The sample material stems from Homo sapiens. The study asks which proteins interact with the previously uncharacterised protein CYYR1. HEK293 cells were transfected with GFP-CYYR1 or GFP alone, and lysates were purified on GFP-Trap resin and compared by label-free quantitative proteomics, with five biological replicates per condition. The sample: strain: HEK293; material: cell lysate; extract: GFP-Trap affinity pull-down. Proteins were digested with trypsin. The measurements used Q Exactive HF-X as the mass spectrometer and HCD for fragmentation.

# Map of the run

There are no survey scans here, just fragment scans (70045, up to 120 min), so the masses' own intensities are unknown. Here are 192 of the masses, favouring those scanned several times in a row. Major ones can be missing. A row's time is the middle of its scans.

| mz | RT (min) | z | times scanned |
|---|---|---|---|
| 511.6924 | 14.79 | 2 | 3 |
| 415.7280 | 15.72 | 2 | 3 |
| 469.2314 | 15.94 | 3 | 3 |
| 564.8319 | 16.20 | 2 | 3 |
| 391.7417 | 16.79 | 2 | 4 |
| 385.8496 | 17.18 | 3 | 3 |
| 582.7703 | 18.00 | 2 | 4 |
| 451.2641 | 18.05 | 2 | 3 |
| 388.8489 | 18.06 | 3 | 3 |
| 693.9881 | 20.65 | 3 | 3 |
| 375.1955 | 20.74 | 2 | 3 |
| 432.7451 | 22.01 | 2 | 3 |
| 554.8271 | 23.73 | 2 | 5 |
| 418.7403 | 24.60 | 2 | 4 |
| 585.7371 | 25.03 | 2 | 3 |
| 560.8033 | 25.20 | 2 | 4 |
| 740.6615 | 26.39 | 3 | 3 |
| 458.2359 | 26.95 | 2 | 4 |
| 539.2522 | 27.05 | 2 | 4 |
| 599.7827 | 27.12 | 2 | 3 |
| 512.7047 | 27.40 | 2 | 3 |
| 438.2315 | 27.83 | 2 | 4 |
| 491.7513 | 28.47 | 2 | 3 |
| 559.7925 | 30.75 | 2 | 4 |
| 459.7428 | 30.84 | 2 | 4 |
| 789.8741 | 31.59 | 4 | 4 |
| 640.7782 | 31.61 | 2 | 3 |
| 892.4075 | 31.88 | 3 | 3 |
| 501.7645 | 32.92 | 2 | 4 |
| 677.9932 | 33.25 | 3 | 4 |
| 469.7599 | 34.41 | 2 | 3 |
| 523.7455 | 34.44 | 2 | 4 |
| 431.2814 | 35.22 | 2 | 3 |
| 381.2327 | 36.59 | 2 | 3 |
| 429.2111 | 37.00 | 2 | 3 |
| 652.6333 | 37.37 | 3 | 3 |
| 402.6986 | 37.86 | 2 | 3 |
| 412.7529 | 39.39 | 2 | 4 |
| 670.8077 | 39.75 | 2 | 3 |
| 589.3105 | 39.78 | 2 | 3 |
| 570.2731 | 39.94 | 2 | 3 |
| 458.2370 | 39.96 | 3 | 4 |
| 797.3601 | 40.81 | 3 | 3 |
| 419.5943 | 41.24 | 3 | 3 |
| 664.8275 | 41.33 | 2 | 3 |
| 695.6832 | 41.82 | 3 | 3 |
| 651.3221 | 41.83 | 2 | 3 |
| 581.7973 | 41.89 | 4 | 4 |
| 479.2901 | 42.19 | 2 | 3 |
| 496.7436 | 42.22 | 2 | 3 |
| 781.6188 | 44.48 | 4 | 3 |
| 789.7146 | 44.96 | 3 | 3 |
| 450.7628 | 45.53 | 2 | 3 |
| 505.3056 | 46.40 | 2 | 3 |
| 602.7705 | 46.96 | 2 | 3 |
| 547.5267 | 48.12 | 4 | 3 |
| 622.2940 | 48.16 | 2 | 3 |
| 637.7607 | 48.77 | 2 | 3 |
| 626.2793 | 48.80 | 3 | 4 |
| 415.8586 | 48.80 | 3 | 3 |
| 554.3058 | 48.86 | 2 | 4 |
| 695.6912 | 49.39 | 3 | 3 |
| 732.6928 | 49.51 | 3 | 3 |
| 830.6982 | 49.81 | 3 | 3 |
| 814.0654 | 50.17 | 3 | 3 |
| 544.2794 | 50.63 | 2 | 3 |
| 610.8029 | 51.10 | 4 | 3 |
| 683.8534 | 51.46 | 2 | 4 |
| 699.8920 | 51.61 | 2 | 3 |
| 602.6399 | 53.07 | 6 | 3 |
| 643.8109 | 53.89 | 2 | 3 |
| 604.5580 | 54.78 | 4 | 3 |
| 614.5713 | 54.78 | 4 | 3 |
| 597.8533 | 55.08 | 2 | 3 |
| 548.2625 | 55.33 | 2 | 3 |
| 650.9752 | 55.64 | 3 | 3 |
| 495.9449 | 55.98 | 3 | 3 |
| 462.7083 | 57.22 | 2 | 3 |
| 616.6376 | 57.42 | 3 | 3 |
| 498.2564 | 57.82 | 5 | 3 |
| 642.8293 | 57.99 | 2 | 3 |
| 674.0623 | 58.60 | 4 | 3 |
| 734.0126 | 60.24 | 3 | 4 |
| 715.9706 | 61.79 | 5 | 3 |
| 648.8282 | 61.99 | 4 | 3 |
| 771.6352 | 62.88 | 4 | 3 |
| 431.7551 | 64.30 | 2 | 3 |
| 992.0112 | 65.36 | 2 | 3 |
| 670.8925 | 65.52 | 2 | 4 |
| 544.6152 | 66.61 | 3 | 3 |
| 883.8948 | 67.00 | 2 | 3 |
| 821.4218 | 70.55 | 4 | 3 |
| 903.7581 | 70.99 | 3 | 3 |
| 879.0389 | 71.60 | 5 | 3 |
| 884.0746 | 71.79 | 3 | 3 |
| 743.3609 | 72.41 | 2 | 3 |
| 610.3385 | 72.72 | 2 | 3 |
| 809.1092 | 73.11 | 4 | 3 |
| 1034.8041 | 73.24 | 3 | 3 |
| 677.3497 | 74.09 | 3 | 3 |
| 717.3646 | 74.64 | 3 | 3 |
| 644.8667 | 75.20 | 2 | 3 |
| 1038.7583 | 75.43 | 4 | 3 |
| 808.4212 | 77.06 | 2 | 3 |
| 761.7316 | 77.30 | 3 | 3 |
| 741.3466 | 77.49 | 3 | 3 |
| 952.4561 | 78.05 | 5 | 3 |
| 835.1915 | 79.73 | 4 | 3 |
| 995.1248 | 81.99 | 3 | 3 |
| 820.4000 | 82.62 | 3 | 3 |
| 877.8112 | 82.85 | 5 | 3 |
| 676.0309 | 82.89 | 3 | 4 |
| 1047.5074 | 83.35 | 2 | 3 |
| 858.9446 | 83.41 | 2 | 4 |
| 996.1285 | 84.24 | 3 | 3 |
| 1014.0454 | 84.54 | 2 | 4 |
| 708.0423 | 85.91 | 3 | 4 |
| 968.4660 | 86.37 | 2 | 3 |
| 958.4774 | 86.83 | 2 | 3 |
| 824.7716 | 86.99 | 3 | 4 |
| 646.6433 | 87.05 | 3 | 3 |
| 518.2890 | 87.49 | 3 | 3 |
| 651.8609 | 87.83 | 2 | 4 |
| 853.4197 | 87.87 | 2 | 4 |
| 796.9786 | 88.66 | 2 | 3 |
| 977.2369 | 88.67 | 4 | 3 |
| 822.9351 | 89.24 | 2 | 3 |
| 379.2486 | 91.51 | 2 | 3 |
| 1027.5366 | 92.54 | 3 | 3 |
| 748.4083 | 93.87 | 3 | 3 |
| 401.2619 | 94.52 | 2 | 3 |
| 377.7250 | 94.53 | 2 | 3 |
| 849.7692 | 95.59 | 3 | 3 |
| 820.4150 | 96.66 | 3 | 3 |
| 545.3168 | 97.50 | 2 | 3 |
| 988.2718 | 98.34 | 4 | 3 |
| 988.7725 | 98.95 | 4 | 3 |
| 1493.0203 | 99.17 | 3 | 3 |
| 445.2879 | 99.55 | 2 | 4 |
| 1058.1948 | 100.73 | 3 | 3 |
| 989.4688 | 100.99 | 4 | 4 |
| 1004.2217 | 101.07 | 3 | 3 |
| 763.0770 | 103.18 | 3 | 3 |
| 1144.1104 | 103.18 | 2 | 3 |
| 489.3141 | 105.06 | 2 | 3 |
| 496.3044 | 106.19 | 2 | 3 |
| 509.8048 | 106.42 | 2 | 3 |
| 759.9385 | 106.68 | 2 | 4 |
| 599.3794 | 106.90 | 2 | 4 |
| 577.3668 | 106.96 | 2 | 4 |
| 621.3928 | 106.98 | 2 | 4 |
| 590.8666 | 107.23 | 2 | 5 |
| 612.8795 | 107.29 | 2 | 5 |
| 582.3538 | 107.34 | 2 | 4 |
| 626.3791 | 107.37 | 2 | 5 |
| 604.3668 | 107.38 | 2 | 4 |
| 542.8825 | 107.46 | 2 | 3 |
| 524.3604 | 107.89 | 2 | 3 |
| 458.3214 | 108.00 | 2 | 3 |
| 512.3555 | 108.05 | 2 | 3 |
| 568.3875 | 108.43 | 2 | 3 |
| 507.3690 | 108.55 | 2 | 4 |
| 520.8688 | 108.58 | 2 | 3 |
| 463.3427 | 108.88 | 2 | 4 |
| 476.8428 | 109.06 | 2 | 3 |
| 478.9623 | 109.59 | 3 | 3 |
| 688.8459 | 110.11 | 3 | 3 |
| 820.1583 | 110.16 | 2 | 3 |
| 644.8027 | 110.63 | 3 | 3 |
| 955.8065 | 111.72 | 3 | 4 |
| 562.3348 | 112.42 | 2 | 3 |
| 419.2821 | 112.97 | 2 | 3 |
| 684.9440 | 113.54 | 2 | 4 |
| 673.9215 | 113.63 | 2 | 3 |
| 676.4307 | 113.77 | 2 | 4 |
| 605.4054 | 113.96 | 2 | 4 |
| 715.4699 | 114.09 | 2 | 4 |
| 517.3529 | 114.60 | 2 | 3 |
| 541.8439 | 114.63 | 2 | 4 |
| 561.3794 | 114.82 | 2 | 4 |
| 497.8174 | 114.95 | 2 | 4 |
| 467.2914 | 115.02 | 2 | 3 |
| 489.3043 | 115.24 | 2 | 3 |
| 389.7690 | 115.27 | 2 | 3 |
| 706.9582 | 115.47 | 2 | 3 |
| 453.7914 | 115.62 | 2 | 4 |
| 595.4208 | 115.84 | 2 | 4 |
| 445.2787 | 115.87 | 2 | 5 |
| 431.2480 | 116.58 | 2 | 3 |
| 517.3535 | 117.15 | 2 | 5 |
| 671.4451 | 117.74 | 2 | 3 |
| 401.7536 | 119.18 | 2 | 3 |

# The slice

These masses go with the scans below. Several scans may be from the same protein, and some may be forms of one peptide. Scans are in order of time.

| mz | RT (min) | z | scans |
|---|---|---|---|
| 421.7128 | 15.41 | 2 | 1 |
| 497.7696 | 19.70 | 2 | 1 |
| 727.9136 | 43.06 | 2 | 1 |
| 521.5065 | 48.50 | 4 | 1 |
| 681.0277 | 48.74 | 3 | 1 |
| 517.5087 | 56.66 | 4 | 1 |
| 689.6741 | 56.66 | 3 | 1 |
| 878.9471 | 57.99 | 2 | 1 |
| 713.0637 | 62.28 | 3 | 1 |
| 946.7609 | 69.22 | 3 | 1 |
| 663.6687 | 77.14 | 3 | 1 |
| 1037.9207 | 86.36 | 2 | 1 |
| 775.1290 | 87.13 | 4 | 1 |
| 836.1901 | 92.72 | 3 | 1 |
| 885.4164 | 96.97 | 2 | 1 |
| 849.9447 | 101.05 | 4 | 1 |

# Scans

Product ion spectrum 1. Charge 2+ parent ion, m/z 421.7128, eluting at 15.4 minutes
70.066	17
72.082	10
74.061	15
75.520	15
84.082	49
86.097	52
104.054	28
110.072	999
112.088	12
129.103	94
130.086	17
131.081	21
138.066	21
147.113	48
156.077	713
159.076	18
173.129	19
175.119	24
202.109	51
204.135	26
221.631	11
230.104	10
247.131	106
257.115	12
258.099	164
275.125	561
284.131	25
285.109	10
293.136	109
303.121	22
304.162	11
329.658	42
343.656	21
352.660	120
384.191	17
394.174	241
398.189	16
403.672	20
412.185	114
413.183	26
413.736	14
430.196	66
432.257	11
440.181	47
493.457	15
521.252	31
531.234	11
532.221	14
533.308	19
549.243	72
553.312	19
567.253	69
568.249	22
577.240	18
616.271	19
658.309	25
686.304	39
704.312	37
Proposed peptide: no confident match

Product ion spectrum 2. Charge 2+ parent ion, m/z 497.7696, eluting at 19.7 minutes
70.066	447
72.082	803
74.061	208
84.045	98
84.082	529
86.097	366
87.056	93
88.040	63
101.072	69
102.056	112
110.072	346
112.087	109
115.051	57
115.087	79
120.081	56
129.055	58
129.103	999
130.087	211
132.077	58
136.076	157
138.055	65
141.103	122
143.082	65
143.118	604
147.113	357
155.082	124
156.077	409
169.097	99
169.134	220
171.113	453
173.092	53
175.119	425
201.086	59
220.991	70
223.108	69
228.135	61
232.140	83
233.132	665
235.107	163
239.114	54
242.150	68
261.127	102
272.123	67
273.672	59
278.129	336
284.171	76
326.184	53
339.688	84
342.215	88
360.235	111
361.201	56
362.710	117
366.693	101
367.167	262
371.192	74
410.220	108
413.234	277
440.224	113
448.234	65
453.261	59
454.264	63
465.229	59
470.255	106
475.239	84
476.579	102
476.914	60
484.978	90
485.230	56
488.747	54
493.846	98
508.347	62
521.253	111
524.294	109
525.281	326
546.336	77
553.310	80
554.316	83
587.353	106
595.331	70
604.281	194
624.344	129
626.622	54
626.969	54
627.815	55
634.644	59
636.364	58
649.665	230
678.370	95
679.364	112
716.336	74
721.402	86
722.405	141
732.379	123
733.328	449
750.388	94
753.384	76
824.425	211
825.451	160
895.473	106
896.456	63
Proposed peptide: VAAEVPHGSK
Assignment confidence: firm, 99%
Could also be: nothing close
Source protein: Isoform 3 of Protein Wiz (WIZ, O95785-3) (or a close relative)
Ion assignments: imm P at 70.066, imm V at 72.082, imm E-H2O at 84.045, imm K-NH3 at 84.082, imm E at 102.056, imm H at 110.072, y1-H2O at 129.103, y1-NH3 at 130.087, a2 at 143.118, y1 at 147.113, b2 at 171.113, b3 at 242.150, int(AAE) at 272.123, b4 at 371.192, y4-H2O at 410.220, y9++ at 448.234, b5 at 470.255, y5 at 525.281, y6 at 624.344, y7 at 753.384, y8 at 824.425, y9 at 895.473

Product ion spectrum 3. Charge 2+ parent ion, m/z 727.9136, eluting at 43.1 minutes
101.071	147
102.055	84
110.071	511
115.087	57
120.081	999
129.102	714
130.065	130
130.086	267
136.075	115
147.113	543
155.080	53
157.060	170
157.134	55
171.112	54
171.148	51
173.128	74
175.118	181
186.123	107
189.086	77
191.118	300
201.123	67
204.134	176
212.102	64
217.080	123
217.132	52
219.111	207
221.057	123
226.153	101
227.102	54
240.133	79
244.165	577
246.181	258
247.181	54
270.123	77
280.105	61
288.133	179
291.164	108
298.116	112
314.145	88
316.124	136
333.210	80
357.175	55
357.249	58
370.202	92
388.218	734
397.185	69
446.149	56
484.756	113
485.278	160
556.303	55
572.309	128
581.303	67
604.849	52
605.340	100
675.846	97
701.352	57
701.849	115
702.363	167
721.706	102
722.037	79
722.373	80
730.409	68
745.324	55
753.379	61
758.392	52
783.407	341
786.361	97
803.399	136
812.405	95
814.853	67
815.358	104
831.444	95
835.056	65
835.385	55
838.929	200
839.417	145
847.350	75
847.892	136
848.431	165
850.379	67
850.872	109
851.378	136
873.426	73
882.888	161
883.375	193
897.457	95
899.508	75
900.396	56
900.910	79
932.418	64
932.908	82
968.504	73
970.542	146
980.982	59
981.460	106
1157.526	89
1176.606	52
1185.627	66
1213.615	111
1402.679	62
Proposed peptide: IDQKAVDSQILPK
Assignment confidence: firm, 99%
Could also be: nothing close
Source protein: Large ribosomal subunit protein eL6 (RPL6, Q02878)
Ion assignments: imm Q at 101.071, y1-H2O at 129.102, y1-NH3 at 130.086, y1 at 147.113, a2 at 201.123, y2-H2O at 226.153, y2 at 244.165, b3 at 357.175, y3 at 357.249, b4 at 485.278, b5 at 556.303, y11-H2O++ at 604.849, y11-NH3++ at 605.340, b7-NH3 at 753.379, b8-H2O at 839.417, y8 at 899.508, y9 at 970.542
Further peaks fit a co-eluting peptide: RSIGASPNPFSVHTATAVPSGK (3+), giving y2 at 204.134, y3 at 291.164, y4 at 388.218, b6 at 572.309, y8 at 730.409, b8 at 783.407

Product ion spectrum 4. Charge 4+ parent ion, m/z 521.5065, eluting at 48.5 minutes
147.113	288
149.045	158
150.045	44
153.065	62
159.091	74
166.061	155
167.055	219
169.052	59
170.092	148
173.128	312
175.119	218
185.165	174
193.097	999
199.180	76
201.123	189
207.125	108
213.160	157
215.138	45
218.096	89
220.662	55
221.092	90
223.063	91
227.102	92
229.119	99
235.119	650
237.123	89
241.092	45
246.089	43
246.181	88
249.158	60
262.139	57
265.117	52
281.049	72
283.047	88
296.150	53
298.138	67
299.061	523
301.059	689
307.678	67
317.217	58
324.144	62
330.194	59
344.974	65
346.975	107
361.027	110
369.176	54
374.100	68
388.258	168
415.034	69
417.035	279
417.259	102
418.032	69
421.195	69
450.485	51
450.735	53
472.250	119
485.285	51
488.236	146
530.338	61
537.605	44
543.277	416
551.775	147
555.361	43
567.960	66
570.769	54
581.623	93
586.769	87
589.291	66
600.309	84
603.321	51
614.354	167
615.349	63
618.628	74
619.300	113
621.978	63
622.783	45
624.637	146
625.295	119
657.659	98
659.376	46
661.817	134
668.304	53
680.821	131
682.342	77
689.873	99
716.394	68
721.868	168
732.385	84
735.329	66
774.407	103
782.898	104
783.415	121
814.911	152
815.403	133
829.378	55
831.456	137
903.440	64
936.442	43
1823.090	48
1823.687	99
Proposed peptide: GYPHWPARIDEM(ox)PEAAVK
Assignment confidence: firm, 99%
Could also be: nothing close
Source protein: Hepatoma-derived growth factor (HDGF, P51858)
Ion assignments: y1 at 147.113, imm W at 159.091, a2 at 193.097, b2 at 221.092, y2 at 246.181, int(PEA) at 298.138, y6++ at 307.678, y3 at 317.217, int(PEAA) at 369.176, y4 at 388.258, int(PHW) at 421.195, y15+++ at 589.291, y6 at 614.354, b11++ at 661.817, y13-CH4SO++ at 689.873, y13++ at 721.868, b12++ at 735.329, y14++ at 814.911

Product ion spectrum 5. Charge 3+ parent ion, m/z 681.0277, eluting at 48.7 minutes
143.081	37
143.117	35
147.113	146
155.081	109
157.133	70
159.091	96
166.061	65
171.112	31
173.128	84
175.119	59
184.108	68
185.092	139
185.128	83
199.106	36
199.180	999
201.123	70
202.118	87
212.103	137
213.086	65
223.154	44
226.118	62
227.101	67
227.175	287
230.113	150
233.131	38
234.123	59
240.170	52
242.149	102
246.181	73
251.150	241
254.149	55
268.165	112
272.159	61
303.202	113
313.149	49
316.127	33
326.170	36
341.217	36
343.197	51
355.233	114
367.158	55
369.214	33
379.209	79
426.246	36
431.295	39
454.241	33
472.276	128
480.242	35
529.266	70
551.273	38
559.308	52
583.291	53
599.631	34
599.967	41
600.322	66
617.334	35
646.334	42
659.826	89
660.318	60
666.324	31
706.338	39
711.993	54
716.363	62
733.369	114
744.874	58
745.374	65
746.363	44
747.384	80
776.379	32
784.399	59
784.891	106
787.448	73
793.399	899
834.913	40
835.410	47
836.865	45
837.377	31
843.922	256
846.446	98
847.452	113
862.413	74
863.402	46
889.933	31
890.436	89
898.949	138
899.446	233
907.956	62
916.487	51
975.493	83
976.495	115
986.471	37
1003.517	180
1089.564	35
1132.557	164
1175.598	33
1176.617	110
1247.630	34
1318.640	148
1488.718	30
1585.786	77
Proposed peptide: IIQTPGLWESENQNKGVK
Assignment confidence: firm, 99%
Could also be: nothing close
Source protein: Ras-related protein Rab-18 (RAB18, Q9NP72)
Ion assignments: int(GL-CO) at 143.117, y1 at 147.113, int(PG) at 155.081, imm W at 159.091, int(GL) at 171.112, int(TP) at 199.106, a2 at 199.180, int(QT-CO) at 202.118, int(QT-H2O) at 212.103, b2 at 227.175, int(QT) at 230.113, int(IQ) at 242.149, y2 at 246.181, int(PGL) at 268.165, y3 at 303.202, int(WE) at 316.127, int(IQT) at 343.197, b3 at 355.233, int(TPGL) at 369.214, y4 at 431.295, int(PGLW) at 454.241, int(PGLWE) at 583.291, y11++ at 659.826, y12++ at 716.363, y13++ at 744.874, y13++ isotope at 745.374, y14-H2O++ at 784.399, y14-NH3++ at 784.891, y7 at 787.448, y14++ at 793.399, y15-H2O++ at 834.913, y15-NH3++ at 835.410, y15++ at 843.922, b16-NH3++ at 889.933, y16-H2O++ at 898.949, y8-NH3 at 899.446, y16++ at 907.956, y8 at 916.487, y9 at 1003.517, y10 at 1132.557, y11 at 1318.640, y14 at 1585.786

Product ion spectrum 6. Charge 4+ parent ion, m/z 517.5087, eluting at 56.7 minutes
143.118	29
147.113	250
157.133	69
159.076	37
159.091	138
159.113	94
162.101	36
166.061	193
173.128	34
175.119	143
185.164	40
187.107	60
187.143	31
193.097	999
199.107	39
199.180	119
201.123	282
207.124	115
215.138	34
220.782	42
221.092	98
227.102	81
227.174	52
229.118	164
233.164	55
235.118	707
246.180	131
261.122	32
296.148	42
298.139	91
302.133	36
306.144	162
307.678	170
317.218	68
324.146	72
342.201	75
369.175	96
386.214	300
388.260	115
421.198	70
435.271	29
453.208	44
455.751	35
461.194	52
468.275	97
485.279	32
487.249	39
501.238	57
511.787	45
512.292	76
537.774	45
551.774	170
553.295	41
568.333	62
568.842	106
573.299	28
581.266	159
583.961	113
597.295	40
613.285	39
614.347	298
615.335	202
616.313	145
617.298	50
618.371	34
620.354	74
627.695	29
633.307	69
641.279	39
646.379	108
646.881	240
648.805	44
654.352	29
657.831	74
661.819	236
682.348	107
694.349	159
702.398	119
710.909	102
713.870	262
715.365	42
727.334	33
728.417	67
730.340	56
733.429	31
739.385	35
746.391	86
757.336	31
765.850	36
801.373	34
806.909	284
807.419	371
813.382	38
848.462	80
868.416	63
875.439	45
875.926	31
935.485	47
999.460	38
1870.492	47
Against scan 4, this peptide measures about 15.99 Da lighter. Recurring here: scan 4's b2, b11++, y1, y2, y3, y6 and y6++. Shifted by that mass, divided by the ion's charge: that scan's b12++ to 727.334, y13++ to 713.870, y14++ to 806.909, y15+++ to 583.961.
Proposed peptide: GYPHWPARIDEMPEAAVK
Assignment confidence: firm, 99%
Could also be: nothing close
Source protein: Hepatoma-derived growth factor (HDGF, P51858)
Ion assignments: y1 at 147.113, imm W at 159.091, y3++ at 159.113, a2 at 193.097, b2 at 221.092, y2 at 246.180, int(PEA) at 298.139, y6++ at 307.678, y3 at 317.218, int(PEAA) at 369.175, int(PHW) at 421.198, y10++ at 551.774, y15+++ at 583.961, b10++ at 597.295, a5 at 613.285, y6 at 614.347, y16+++ at 616.313, b5 at 641.279, b11++ at 661.819, int(PARIDE) at 682.348, y13++ at 713.870, b12++ at 727.334, y14++ at 806.909, y15++ at 875.439

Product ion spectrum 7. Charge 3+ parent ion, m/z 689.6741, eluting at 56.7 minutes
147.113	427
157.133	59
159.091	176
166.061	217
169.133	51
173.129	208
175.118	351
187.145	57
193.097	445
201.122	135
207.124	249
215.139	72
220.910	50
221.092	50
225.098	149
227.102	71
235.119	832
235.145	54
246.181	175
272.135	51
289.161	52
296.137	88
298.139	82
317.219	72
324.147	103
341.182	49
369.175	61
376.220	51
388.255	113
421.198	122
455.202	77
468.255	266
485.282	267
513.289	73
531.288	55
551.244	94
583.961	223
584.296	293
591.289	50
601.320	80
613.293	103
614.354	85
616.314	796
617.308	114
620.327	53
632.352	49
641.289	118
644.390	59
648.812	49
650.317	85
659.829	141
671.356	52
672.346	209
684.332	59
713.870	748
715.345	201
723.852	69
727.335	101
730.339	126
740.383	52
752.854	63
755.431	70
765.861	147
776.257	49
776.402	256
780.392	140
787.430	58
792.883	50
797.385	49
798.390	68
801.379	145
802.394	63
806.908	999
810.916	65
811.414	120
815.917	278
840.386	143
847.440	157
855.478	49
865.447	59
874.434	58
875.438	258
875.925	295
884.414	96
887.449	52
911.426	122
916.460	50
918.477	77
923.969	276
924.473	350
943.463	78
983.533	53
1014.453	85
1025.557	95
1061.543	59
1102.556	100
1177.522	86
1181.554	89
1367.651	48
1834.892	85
Same neutral mass as scan 6, at another charge and at about the same time. The peaks in common include scan 6's y2, y3, y6, y13++, y14++, y15++, y15+++ and y16+++.
Proposed peptide: GYPHWPARIDEMPEAAVK
Assignment confidence: firm, 99%
Could also be: nothing close
Source protein: Hepatoma-derived growth factor (HDGF, P51858)
Ion assignments: y1 at 147.113, imm W at 159.091, a2 at 193.097, b2 at 221.092, y2 at 246.181, int(PEA) at 298.139, y3 at 317.219, int(PEAA) at 369.175, y4 at 388.255, int(PHW) at 421.198, b4 at 455.202, y15+++ at 583.961, y15+++ isotope at 584.296, y6 at 614.354, y16+++ at 616.314, b5 at 641.289, y13++ at 713.870, b12++ at 727.335, y14-NH3++ at 798.390, y14++ at 806.908, b14++ at 840.386, y8 at 874.434, y15++ at 875.438, b16++ at 911.426, y16++ at 923.969, y16++ isotope at 924.473, b9-NH3 at 1061.543, y10 at 1102.556

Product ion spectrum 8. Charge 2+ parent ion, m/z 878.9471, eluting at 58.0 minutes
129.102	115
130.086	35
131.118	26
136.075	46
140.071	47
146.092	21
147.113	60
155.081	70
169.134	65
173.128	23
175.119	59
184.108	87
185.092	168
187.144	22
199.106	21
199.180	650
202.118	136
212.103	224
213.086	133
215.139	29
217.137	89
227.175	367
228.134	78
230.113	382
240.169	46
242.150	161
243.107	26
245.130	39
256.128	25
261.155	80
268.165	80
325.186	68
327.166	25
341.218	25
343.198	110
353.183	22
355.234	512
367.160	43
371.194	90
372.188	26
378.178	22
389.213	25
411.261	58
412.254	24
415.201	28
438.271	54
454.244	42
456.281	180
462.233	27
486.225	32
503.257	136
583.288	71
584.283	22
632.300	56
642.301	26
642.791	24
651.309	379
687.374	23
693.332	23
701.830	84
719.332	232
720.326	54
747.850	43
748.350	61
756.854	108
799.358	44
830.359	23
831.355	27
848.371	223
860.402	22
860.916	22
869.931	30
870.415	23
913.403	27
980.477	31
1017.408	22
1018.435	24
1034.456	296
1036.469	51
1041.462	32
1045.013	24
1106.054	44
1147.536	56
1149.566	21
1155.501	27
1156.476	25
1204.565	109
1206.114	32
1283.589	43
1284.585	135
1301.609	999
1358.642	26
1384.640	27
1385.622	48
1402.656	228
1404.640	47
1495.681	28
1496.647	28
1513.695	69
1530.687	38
Relative to scan 5, this peptide measures about 284.18 Da lighter. The peaks in common include that scan's b2, b3 and y1. Shifted by that mass: that scan's y7 to 503.257 (y4 here), y8 to 632.300 (y5 here), y9 to 719.332 (y6 here), y10 to 848.371 (y7 here), y11 to 1034.456 (y8 here).
Proposed peptide: IIQTPGLWESENQNK
Assignment confidence: firm, 99%
Could also be: nothing close
Source protein: Ras-related protein Rab-18 (RAB18, Q9NP72)
Ion assignments: y1-H2O at 129.102, y1-NH3 at 130.086, y1 at 147.113, int(PG) at 155.081, int(TP) at 199.106, a2 at 199.180, int(QT-CO) at 202.118, int(QT-H2O) at 212.103, b2 at 227.175, int(QT) at 230.113, int(IQ) at 242.150, int(NQ) at 243.107, int(TPG) at 256.128, y2 at 261.155, int(PGL) at 268.165, int(IQT-H2O) at 325.186, int(QTP) at 327.166, int(IQT) at 343.198, b3 at 355.234, y3-NH3 at 372.188, y3 at 389.213, b4-H2O at 438.271, int(PGLW) at 454.244, b4 at 456.281, y4-NH3 at 486.225, y4 at 503.257, int(PGLWE) at 583.288, y5 at 632.300, y11-H2O++ at 642.301, y11-NH3++ at 642.791, y11++ at 651.309, y12++ at 701.830, y6 at 719.332, y13-H2O++ at 756.854, y7-H2O at 830.359, y7-NH3 at 831.355, y7 at 848.371, y8 at 1034.456, y9 at 1147.536, y10 at 1204.565, y11-H2O at 1283.589, y11-NH3 at 1284.585, y11 at 1301.609, y12-H2O at 1384.640, y12-NH3 at 1385.622, y12 at 1402.656, y13-NH3 at 1513.695

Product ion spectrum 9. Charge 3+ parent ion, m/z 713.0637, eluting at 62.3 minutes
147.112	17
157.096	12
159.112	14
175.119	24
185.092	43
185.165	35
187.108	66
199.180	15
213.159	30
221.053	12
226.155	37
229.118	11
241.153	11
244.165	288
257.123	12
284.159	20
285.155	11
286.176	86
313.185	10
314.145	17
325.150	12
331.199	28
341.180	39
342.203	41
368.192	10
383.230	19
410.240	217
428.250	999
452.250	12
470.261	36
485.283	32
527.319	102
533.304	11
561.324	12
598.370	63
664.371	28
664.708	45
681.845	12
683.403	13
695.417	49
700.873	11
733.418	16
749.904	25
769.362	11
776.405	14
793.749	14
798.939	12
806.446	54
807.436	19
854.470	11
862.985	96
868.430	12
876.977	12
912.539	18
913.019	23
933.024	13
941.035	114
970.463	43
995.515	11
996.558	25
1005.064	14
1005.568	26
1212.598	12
Proposed peptide: GAQGVILVYDVTRRDTFVK
Assignment confidence: good, 90%
Could also be: nothing close
Source protein: Ras-related protein Rab-18 (RAB18, Q9NP72)
Ion assignments: y1 at 147.112, b3 at 257.123, b4 at 314.145, y9++ at 561.324, y12++ at 749.904, y13++ at 806.446, y14-NH3++ at 854.470, y14++ at 862.985, y16++ at 941.035, y17-NH3++ at 996.558, y17++ at 1005.064, y17++ isotope at 1005.568

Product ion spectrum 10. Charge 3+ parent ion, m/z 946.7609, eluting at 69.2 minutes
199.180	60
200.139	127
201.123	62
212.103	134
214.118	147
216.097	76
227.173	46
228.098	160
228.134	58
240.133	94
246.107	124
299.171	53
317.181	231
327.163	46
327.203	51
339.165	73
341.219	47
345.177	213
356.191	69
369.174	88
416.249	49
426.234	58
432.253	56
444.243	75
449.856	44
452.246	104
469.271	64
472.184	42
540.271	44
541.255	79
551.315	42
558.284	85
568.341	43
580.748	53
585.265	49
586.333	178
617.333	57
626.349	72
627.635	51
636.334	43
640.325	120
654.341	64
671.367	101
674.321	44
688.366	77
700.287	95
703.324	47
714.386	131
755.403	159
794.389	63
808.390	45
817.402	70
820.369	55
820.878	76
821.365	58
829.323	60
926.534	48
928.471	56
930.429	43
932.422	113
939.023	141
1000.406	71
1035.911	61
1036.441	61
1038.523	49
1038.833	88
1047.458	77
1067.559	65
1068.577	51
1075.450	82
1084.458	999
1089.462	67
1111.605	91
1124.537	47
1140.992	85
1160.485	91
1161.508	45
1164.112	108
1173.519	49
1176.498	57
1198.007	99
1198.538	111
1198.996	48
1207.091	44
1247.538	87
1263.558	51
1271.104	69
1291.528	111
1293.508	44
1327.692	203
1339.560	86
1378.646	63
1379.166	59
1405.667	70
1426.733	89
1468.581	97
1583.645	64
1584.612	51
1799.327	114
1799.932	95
Proposed peptide: STGVVNIPAAECLDEYEDDEAGQKER
Assignment confidence: firm, 99%
Could also be: nothing close
Source protein: PRKC apoptosis WT1 regulator protein (PAWR, Q96IZ0)
Ion assignments: b3-H2O at 228.098, int(PAA) at 240.133, b3 at 246.107, a4 at 317.181, b4-H2O at 327.163, int(VNI) at 327.203, b4 at 345.177, int(PAAE) at 369.174, a5 at 416.249, b5-H2O at 426.234, y3 at 432.253, b5 at 444.243, int(PAAEC) at 472.184, b6-H2O at 540.271, b6-NH3 at 541.255, b6 at 558.284, int(PAAECL) at 585.265, y5 at 617.333, b7-NH3 at 654.341, b7 at 671.367, y6 at 688.366, y7 at 817.402, y8 at 932.422, y17++ at 1000.406, y18++ at 1035.911, y9 at 1047.458, y19-H2O++ at 1075.450, y19++ at 1084.458, b12-H2O at 1124.537, y20++ at 1140.992, y10 at 1176.498, y21++ at 1198.007, y22++ at 1247.538, y11 at 1339.560, y12 at 1468.581, y13 at 1583.645

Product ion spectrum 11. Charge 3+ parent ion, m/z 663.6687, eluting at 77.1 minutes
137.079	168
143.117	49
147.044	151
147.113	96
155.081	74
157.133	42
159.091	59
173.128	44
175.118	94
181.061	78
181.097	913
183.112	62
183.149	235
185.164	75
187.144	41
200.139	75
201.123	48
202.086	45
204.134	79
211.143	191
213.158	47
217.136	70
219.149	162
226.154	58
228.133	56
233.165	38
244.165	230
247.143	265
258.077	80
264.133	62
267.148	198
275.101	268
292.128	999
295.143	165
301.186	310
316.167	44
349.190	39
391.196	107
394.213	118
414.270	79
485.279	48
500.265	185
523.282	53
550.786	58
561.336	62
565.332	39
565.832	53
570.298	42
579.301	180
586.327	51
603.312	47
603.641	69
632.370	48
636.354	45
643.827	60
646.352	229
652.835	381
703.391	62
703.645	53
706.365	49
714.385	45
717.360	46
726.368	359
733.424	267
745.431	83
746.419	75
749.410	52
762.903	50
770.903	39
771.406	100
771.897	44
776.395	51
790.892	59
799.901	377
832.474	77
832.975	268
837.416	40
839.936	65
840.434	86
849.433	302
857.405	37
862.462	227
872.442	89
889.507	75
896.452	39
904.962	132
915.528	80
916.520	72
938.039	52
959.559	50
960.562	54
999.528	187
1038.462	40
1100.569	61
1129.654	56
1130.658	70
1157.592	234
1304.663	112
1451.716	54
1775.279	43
Proposed peptide: YQVFFFGTHETAFLGPK
Assignment confidence: firm, 99%
Could also be: nothing close
Source protein: Hepatoma-derived growth factor (HDGF, P51858)
Ion assignments: y1 at 147.113, int(GP) at 155.081, int(QV-CO) at 200.139, int(VF-CO) at 219.149, y2-H2O at 226.154, int(QV) at 228.133, y2 at 244.165, int(VF) at 247.143, a2 at 264.133, int(FF-CO) at 267.148, b2-NH3 at 275.101, b2 at 292.128, int(FF) at 295.143, y3 at 301.186, b3 at 391.196, int(VFF) at 394.213, y4 at 414.270, y9++ at 500.265, y10++ at 550.786, y5 at 561.336, y11-H2O++ at 570.298, y11++ at 579.301, y6 at 632.370, y12-H2O++ at 643.827, y12++ at 652.835, y13-H2O++ at 717.360, y13++ at 726.368, y7 at 733.424, y14-H2O++ at 790.892, y14++ at 799.901, y15-H2O++ at 840.434, y15++ at 849.433, y8 at 862.462, y16-NH3++ at 904.962, y9 at 999.528, y10 at 1100.569, y11 at 1157.592, y12 at 1304.663, y13 at 1451.716

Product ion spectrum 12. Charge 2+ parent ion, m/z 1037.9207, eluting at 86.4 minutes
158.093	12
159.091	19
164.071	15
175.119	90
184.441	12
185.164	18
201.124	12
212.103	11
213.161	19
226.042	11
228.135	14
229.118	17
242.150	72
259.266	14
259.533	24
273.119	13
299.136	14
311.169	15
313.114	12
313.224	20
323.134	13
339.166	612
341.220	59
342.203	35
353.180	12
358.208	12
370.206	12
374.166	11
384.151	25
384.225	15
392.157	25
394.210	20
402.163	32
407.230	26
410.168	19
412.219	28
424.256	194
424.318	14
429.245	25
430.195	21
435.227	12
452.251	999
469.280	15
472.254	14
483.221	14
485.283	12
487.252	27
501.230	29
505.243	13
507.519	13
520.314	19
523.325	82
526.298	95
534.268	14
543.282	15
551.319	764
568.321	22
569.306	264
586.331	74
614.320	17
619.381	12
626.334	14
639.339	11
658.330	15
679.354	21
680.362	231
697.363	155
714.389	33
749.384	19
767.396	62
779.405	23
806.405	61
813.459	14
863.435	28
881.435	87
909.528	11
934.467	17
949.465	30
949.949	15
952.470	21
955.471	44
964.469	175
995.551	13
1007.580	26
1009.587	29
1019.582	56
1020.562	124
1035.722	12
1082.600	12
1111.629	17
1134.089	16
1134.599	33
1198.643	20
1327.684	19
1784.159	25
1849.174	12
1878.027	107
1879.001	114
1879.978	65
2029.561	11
Proposed peptide: no reliable match

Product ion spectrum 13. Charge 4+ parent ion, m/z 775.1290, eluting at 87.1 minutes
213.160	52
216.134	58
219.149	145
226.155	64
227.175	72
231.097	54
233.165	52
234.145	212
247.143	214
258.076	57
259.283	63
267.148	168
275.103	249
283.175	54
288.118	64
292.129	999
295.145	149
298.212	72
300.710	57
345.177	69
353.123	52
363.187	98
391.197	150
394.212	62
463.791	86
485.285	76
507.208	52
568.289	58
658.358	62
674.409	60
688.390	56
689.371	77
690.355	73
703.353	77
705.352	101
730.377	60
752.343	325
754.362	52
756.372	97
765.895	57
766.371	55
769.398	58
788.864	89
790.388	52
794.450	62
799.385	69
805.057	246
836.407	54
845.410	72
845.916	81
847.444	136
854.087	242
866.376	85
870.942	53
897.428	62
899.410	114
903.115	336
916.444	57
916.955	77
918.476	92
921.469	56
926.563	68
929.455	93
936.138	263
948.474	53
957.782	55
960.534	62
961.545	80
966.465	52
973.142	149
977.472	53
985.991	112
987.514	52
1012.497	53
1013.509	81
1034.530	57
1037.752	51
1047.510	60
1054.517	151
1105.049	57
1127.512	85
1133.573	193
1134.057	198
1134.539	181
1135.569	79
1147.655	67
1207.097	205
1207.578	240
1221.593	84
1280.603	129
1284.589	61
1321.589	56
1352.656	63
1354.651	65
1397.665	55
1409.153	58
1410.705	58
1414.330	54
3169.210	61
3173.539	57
Relative to scan 11, this peptide measures about 1108.50 Da heavier. The peaks in common include scan 11's b2 and b3. Shifted by that mass, divided by the ion's charge: scan 11's y2 to 1352.656 (y11 here), y9++ to 1054.517 (y18++ here), y10++ to 1105.049 (y19++ here), y11++ to 1133.573 (y20++ here), y12++ to 1207.097 (y21++ here).
Proposed peptide: YQVFFFGTHETAFLGPKDLFPYEESK
Assignment confidence: firm, 99%
Could also be: nothing close
Source protein: Hepatoma-derived growth factor (HDGF, P51858)
Ion assignments: y2-H2O at 216.134, int(VF-CO) at 219.149, int(PK) at 226.155, int(ET) at 231.097, y2 at 234.145, int(VF) at 247.143, int(FF-CO) at 267.148, b2-NH3 at 275.103, int(GPK) at 283.175, b2 at 292.129, int(FF) at 295.145, y3-H2O at 345.177, y3 at 363.187, b3 at 391.197, int(VFF) at 394.212, y18+++ at 703.353, y12++ at 705.352, y6 at 752.343, y21+++ at 805.057, b14-NH3++ at 836.407, y22+++ at 854.087, y15++ at 870.942, y7 at 899.410, y23+++ at 903.115, y16++ at 921.469, y24+++ at 936.138, b17-NH3++ at 977.472, b17++ at 985.991, y8 at 1012.497, y18++ at 1054.517, y19++ at 1105.049, b9 at 1127.512, y20++ at 1133.573, y21++ at 1207.097, y22++ at 1280.603, y11 at 1352.656

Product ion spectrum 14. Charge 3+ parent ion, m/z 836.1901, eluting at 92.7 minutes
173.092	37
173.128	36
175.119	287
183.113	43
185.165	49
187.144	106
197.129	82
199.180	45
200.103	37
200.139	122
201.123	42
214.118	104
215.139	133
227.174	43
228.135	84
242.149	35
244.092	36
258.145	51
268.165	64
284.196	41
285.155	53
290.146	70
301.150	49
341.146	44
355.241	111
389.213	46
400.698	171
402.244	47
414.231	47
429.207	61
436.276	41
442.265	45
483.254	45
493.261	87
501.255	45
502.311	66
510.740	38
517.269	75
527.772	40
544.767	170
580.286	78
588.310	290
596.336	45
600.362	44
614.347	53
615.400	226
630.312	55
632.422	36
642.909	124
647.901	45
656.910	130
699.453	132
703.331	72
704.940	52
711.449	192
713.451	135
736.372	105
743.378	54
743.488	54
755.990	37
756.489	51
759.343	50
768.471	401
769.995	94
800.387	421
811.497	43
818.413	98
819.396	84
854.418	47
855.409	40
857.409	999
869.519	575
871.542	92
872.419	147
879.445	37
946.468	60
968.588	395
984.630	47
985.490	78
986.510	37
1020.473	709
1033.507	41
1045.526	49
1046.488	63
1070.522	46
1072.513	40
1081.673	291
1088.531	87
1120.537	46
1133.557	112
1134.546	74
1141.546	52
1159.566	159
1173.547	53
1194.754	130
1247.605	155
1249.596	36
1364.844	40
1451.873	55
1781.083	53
Proposed peptide: RVVFLKQLASGLLLVTGPLVLNR
Assignment confidence: firm, 99%
Could also be: nothing close
Source protein: Large ribosomal subunit protein eL6 (RPL6, Q02878)
Ion assignments: y1 at 175.119, int(SGL) at 258.145, int(GPL) at 268.165, int(GLL) at 284.196, b3 at 355.241, y3 at 402.244, b7++ at 436.276, b4 at 502.311, b11++ at 600.362, b5 at 615.400, b12-H2O++ at 647.901, b12++ at 656.910, b13-NH3++ at 704.940, y6 at 711.449, b13++ at 713.451, b6 at 743.488, y7 at 768.471, b14++ at 769.995, y8 at 869.519, b7 at 871.542, y9 at 968.588, b8 at 984.630, y10 at 1081.673, y11 at 1194.754, y13 at 1364.844, y14 at 1451.873
Further peaks fit a co-eluting peptide: ITAQSIEELCAVNLYGPDAQVDR (3+), giving b2 at 215.139, y2 at 290.146, y3 at 389.213, b4 at 414.231, y4 at 517.269, y5 at 588.310, b6 at 614.347, y6 at 703.331, y7 at 800.387, y8 at 857.409, y9 at 1020.473, b10 at 1088.531, y10 at 1133.557, b11 at 1159.566, y11 at 1247.605

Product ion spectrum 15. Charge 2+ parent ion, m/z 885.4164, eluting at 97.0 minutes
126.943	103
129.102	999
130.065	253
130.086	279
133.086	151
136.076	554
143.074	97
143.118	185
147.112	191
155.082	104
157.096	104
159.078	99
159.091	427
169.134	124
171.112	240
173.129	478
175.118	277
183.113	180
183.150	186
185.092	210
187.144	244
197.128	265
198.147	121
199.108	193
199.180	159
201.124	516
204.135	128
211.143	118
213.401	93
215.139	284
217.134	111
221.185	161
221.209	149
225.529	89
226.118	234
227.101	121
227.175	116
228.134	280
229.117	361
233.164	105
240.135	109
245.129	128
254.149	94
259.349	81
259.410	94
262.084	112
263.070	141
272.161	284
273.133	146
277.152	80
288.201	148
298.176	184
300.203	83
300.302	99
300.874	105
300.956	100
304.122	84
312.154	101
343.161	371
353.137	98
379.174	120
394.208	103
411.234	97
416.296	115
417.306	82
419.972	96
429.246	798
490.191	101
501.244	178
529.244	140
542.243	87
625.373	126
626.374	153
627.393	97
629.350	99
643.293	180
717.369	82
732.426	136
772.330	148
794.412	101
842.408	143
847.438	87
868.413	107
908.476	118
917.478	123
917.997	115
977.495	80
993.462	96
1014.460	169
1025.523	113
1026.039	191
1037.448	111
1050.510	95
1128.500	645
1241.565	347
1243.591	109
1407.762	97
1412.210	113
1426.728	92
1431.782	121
Proposed peptide: LDNWLNELETYCTR
Assignment confidence: good, 90%
Could also be: nothing close
Source protein: Ras-related protein Rab-18 (RAB18, Q9NP72)
Ion assignments: imm Y at 136.076, imm W at 159.091, y1 at 175.118, a2 at 201.124, b2 at 229.117, b3 at 343.161, y3 at 379.174, a4 at 501.244, b4 at 529.244, y4 at 542.243, y5 at 643.293, y6 at 772.330, y8 at 1014.460, y9 at 1128.500, y10 at 1241.565

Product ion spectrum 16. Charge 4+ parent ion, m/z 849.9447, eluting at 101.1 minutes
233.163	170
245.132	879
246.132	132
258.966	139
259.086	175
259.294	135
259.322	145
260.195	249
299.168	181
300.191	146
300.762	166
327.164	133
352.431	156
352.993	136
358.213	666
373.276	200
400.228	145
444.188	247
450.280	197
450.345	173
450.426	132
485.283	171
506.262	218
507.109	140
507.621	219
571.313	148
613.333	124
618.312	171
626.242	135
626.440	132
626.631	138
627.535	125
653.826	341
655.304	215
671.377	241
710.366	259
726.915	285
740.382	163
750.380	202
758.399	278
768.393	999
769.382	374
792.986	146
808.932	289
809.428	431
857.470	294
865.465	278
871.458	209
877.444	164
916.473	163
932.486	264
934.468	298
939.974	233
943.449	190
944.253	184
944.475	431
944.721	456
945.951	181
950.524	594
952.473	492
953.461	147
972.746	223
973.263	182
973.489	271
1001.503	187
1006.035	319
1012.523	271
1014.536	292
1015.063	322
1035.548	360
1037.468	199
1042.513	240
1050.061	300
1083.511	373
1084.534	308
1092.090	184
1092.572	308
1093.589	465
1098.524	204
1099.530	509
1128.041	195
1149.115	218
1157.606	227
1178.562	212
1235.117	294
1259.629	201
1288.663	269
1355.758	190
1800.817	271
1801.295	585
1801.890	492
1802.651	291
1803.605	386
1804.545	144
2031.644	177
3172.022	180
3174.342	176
Proposed peptide: KYSEFLPSMQSAQGLITQVDKLSEDIDLLK
Assignment confidence: good, 90%
Could also be: nothing close
Source protein: Centromere/kinetochore protein zw10 homolog (ZW10, O43264)
Ion assignments: y2 at 260.195, int(QGL) at 299.168, y3 at 373.276, int(PSMQ) at 444.188, b5 at 655.304, b6-H2O at 750.380, b6 at 768.393, y14++ at 808.932, y14++ isotope at 809.428, y15++ at 865.465, y8 at 932.486, b8-H2O at 934.468, y17++ at 950.524, b8 at 952.473, y18-NH3++ at 1006.035, y19++ at 1050.061, b9 at 1083.511, y20++ at 1093.589, y21-NH3++ at 1149.115, y21++ at 1157.606

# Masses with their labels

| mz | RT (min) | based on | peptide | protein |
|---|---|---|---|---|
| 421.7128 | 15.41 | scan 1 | not assigned | - |
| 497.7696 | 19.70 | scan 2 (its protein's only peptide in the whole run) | VAAEVPHGSK | WIZ (or a close relative) (rests on one peptide) |
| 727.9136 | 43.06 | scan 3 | IDQKAVDSQILPK | RPL6 |
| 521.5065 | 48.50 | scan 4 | GYPHWPARIDEM(ox)PEAAVK | HDGF |
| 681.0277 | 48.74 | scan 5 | IIQTPGLWESENQNKGVK | RAB18 |
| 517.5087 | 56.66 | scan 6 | GYPHWPARIDEMPEAAVK | HDGF |
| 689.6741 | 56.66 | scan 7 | GYPHWPARIDEMPEAAVK | HDGF |
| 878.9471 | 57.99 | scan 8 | IIQTPGLWESENQNK | RAB18 |
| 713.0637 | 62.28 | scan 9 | GAQGVILVYDVTRRDTFVK | RAB18 |
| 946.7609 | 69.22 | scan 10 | STGVVNIPAAECLDEYEDDEAGQKER | PAWR |
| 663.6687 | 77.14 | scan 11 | YQVFFFGTHETAFLGPK | HDGF |
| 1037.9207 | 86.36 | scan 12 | not assigned | - |
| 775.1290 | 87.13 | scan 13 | YQVFFFGTHETAFLGPKDLFPYEESK | HDGF |
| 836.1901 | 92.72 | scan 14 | RVVFLKQLASGLLLVTGPLVLNR | RPL6 |
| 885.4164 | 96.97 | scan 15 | LDNWLNELETYCTR | RAB18 |
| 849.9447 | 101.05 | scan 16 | KYSEFLPSMQSAQGLITQVDKLSEDIDLLK | ZW10 |

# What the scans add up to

- Scans 3 and 14: 2 peptides of Large ribosomal subunit protein eL6 (RPL6, Q02878). These scans cover residues 161-183 and 248-260 of its 288 residues.
- Scans 4, 6, 7, 11 and 13: 3 peptides of Hepatoma-derived growth factor (HDGF, P51858). These scans cover residues 22-39 and 45-70 of its 240 residues.
- Scans 5, 8, 9 and 15: 4 peptides of Ras-related protein Rab-18 (RAB18, Q9NP72). These scans cover residues 80-112 and 169-186 of its 206 residues.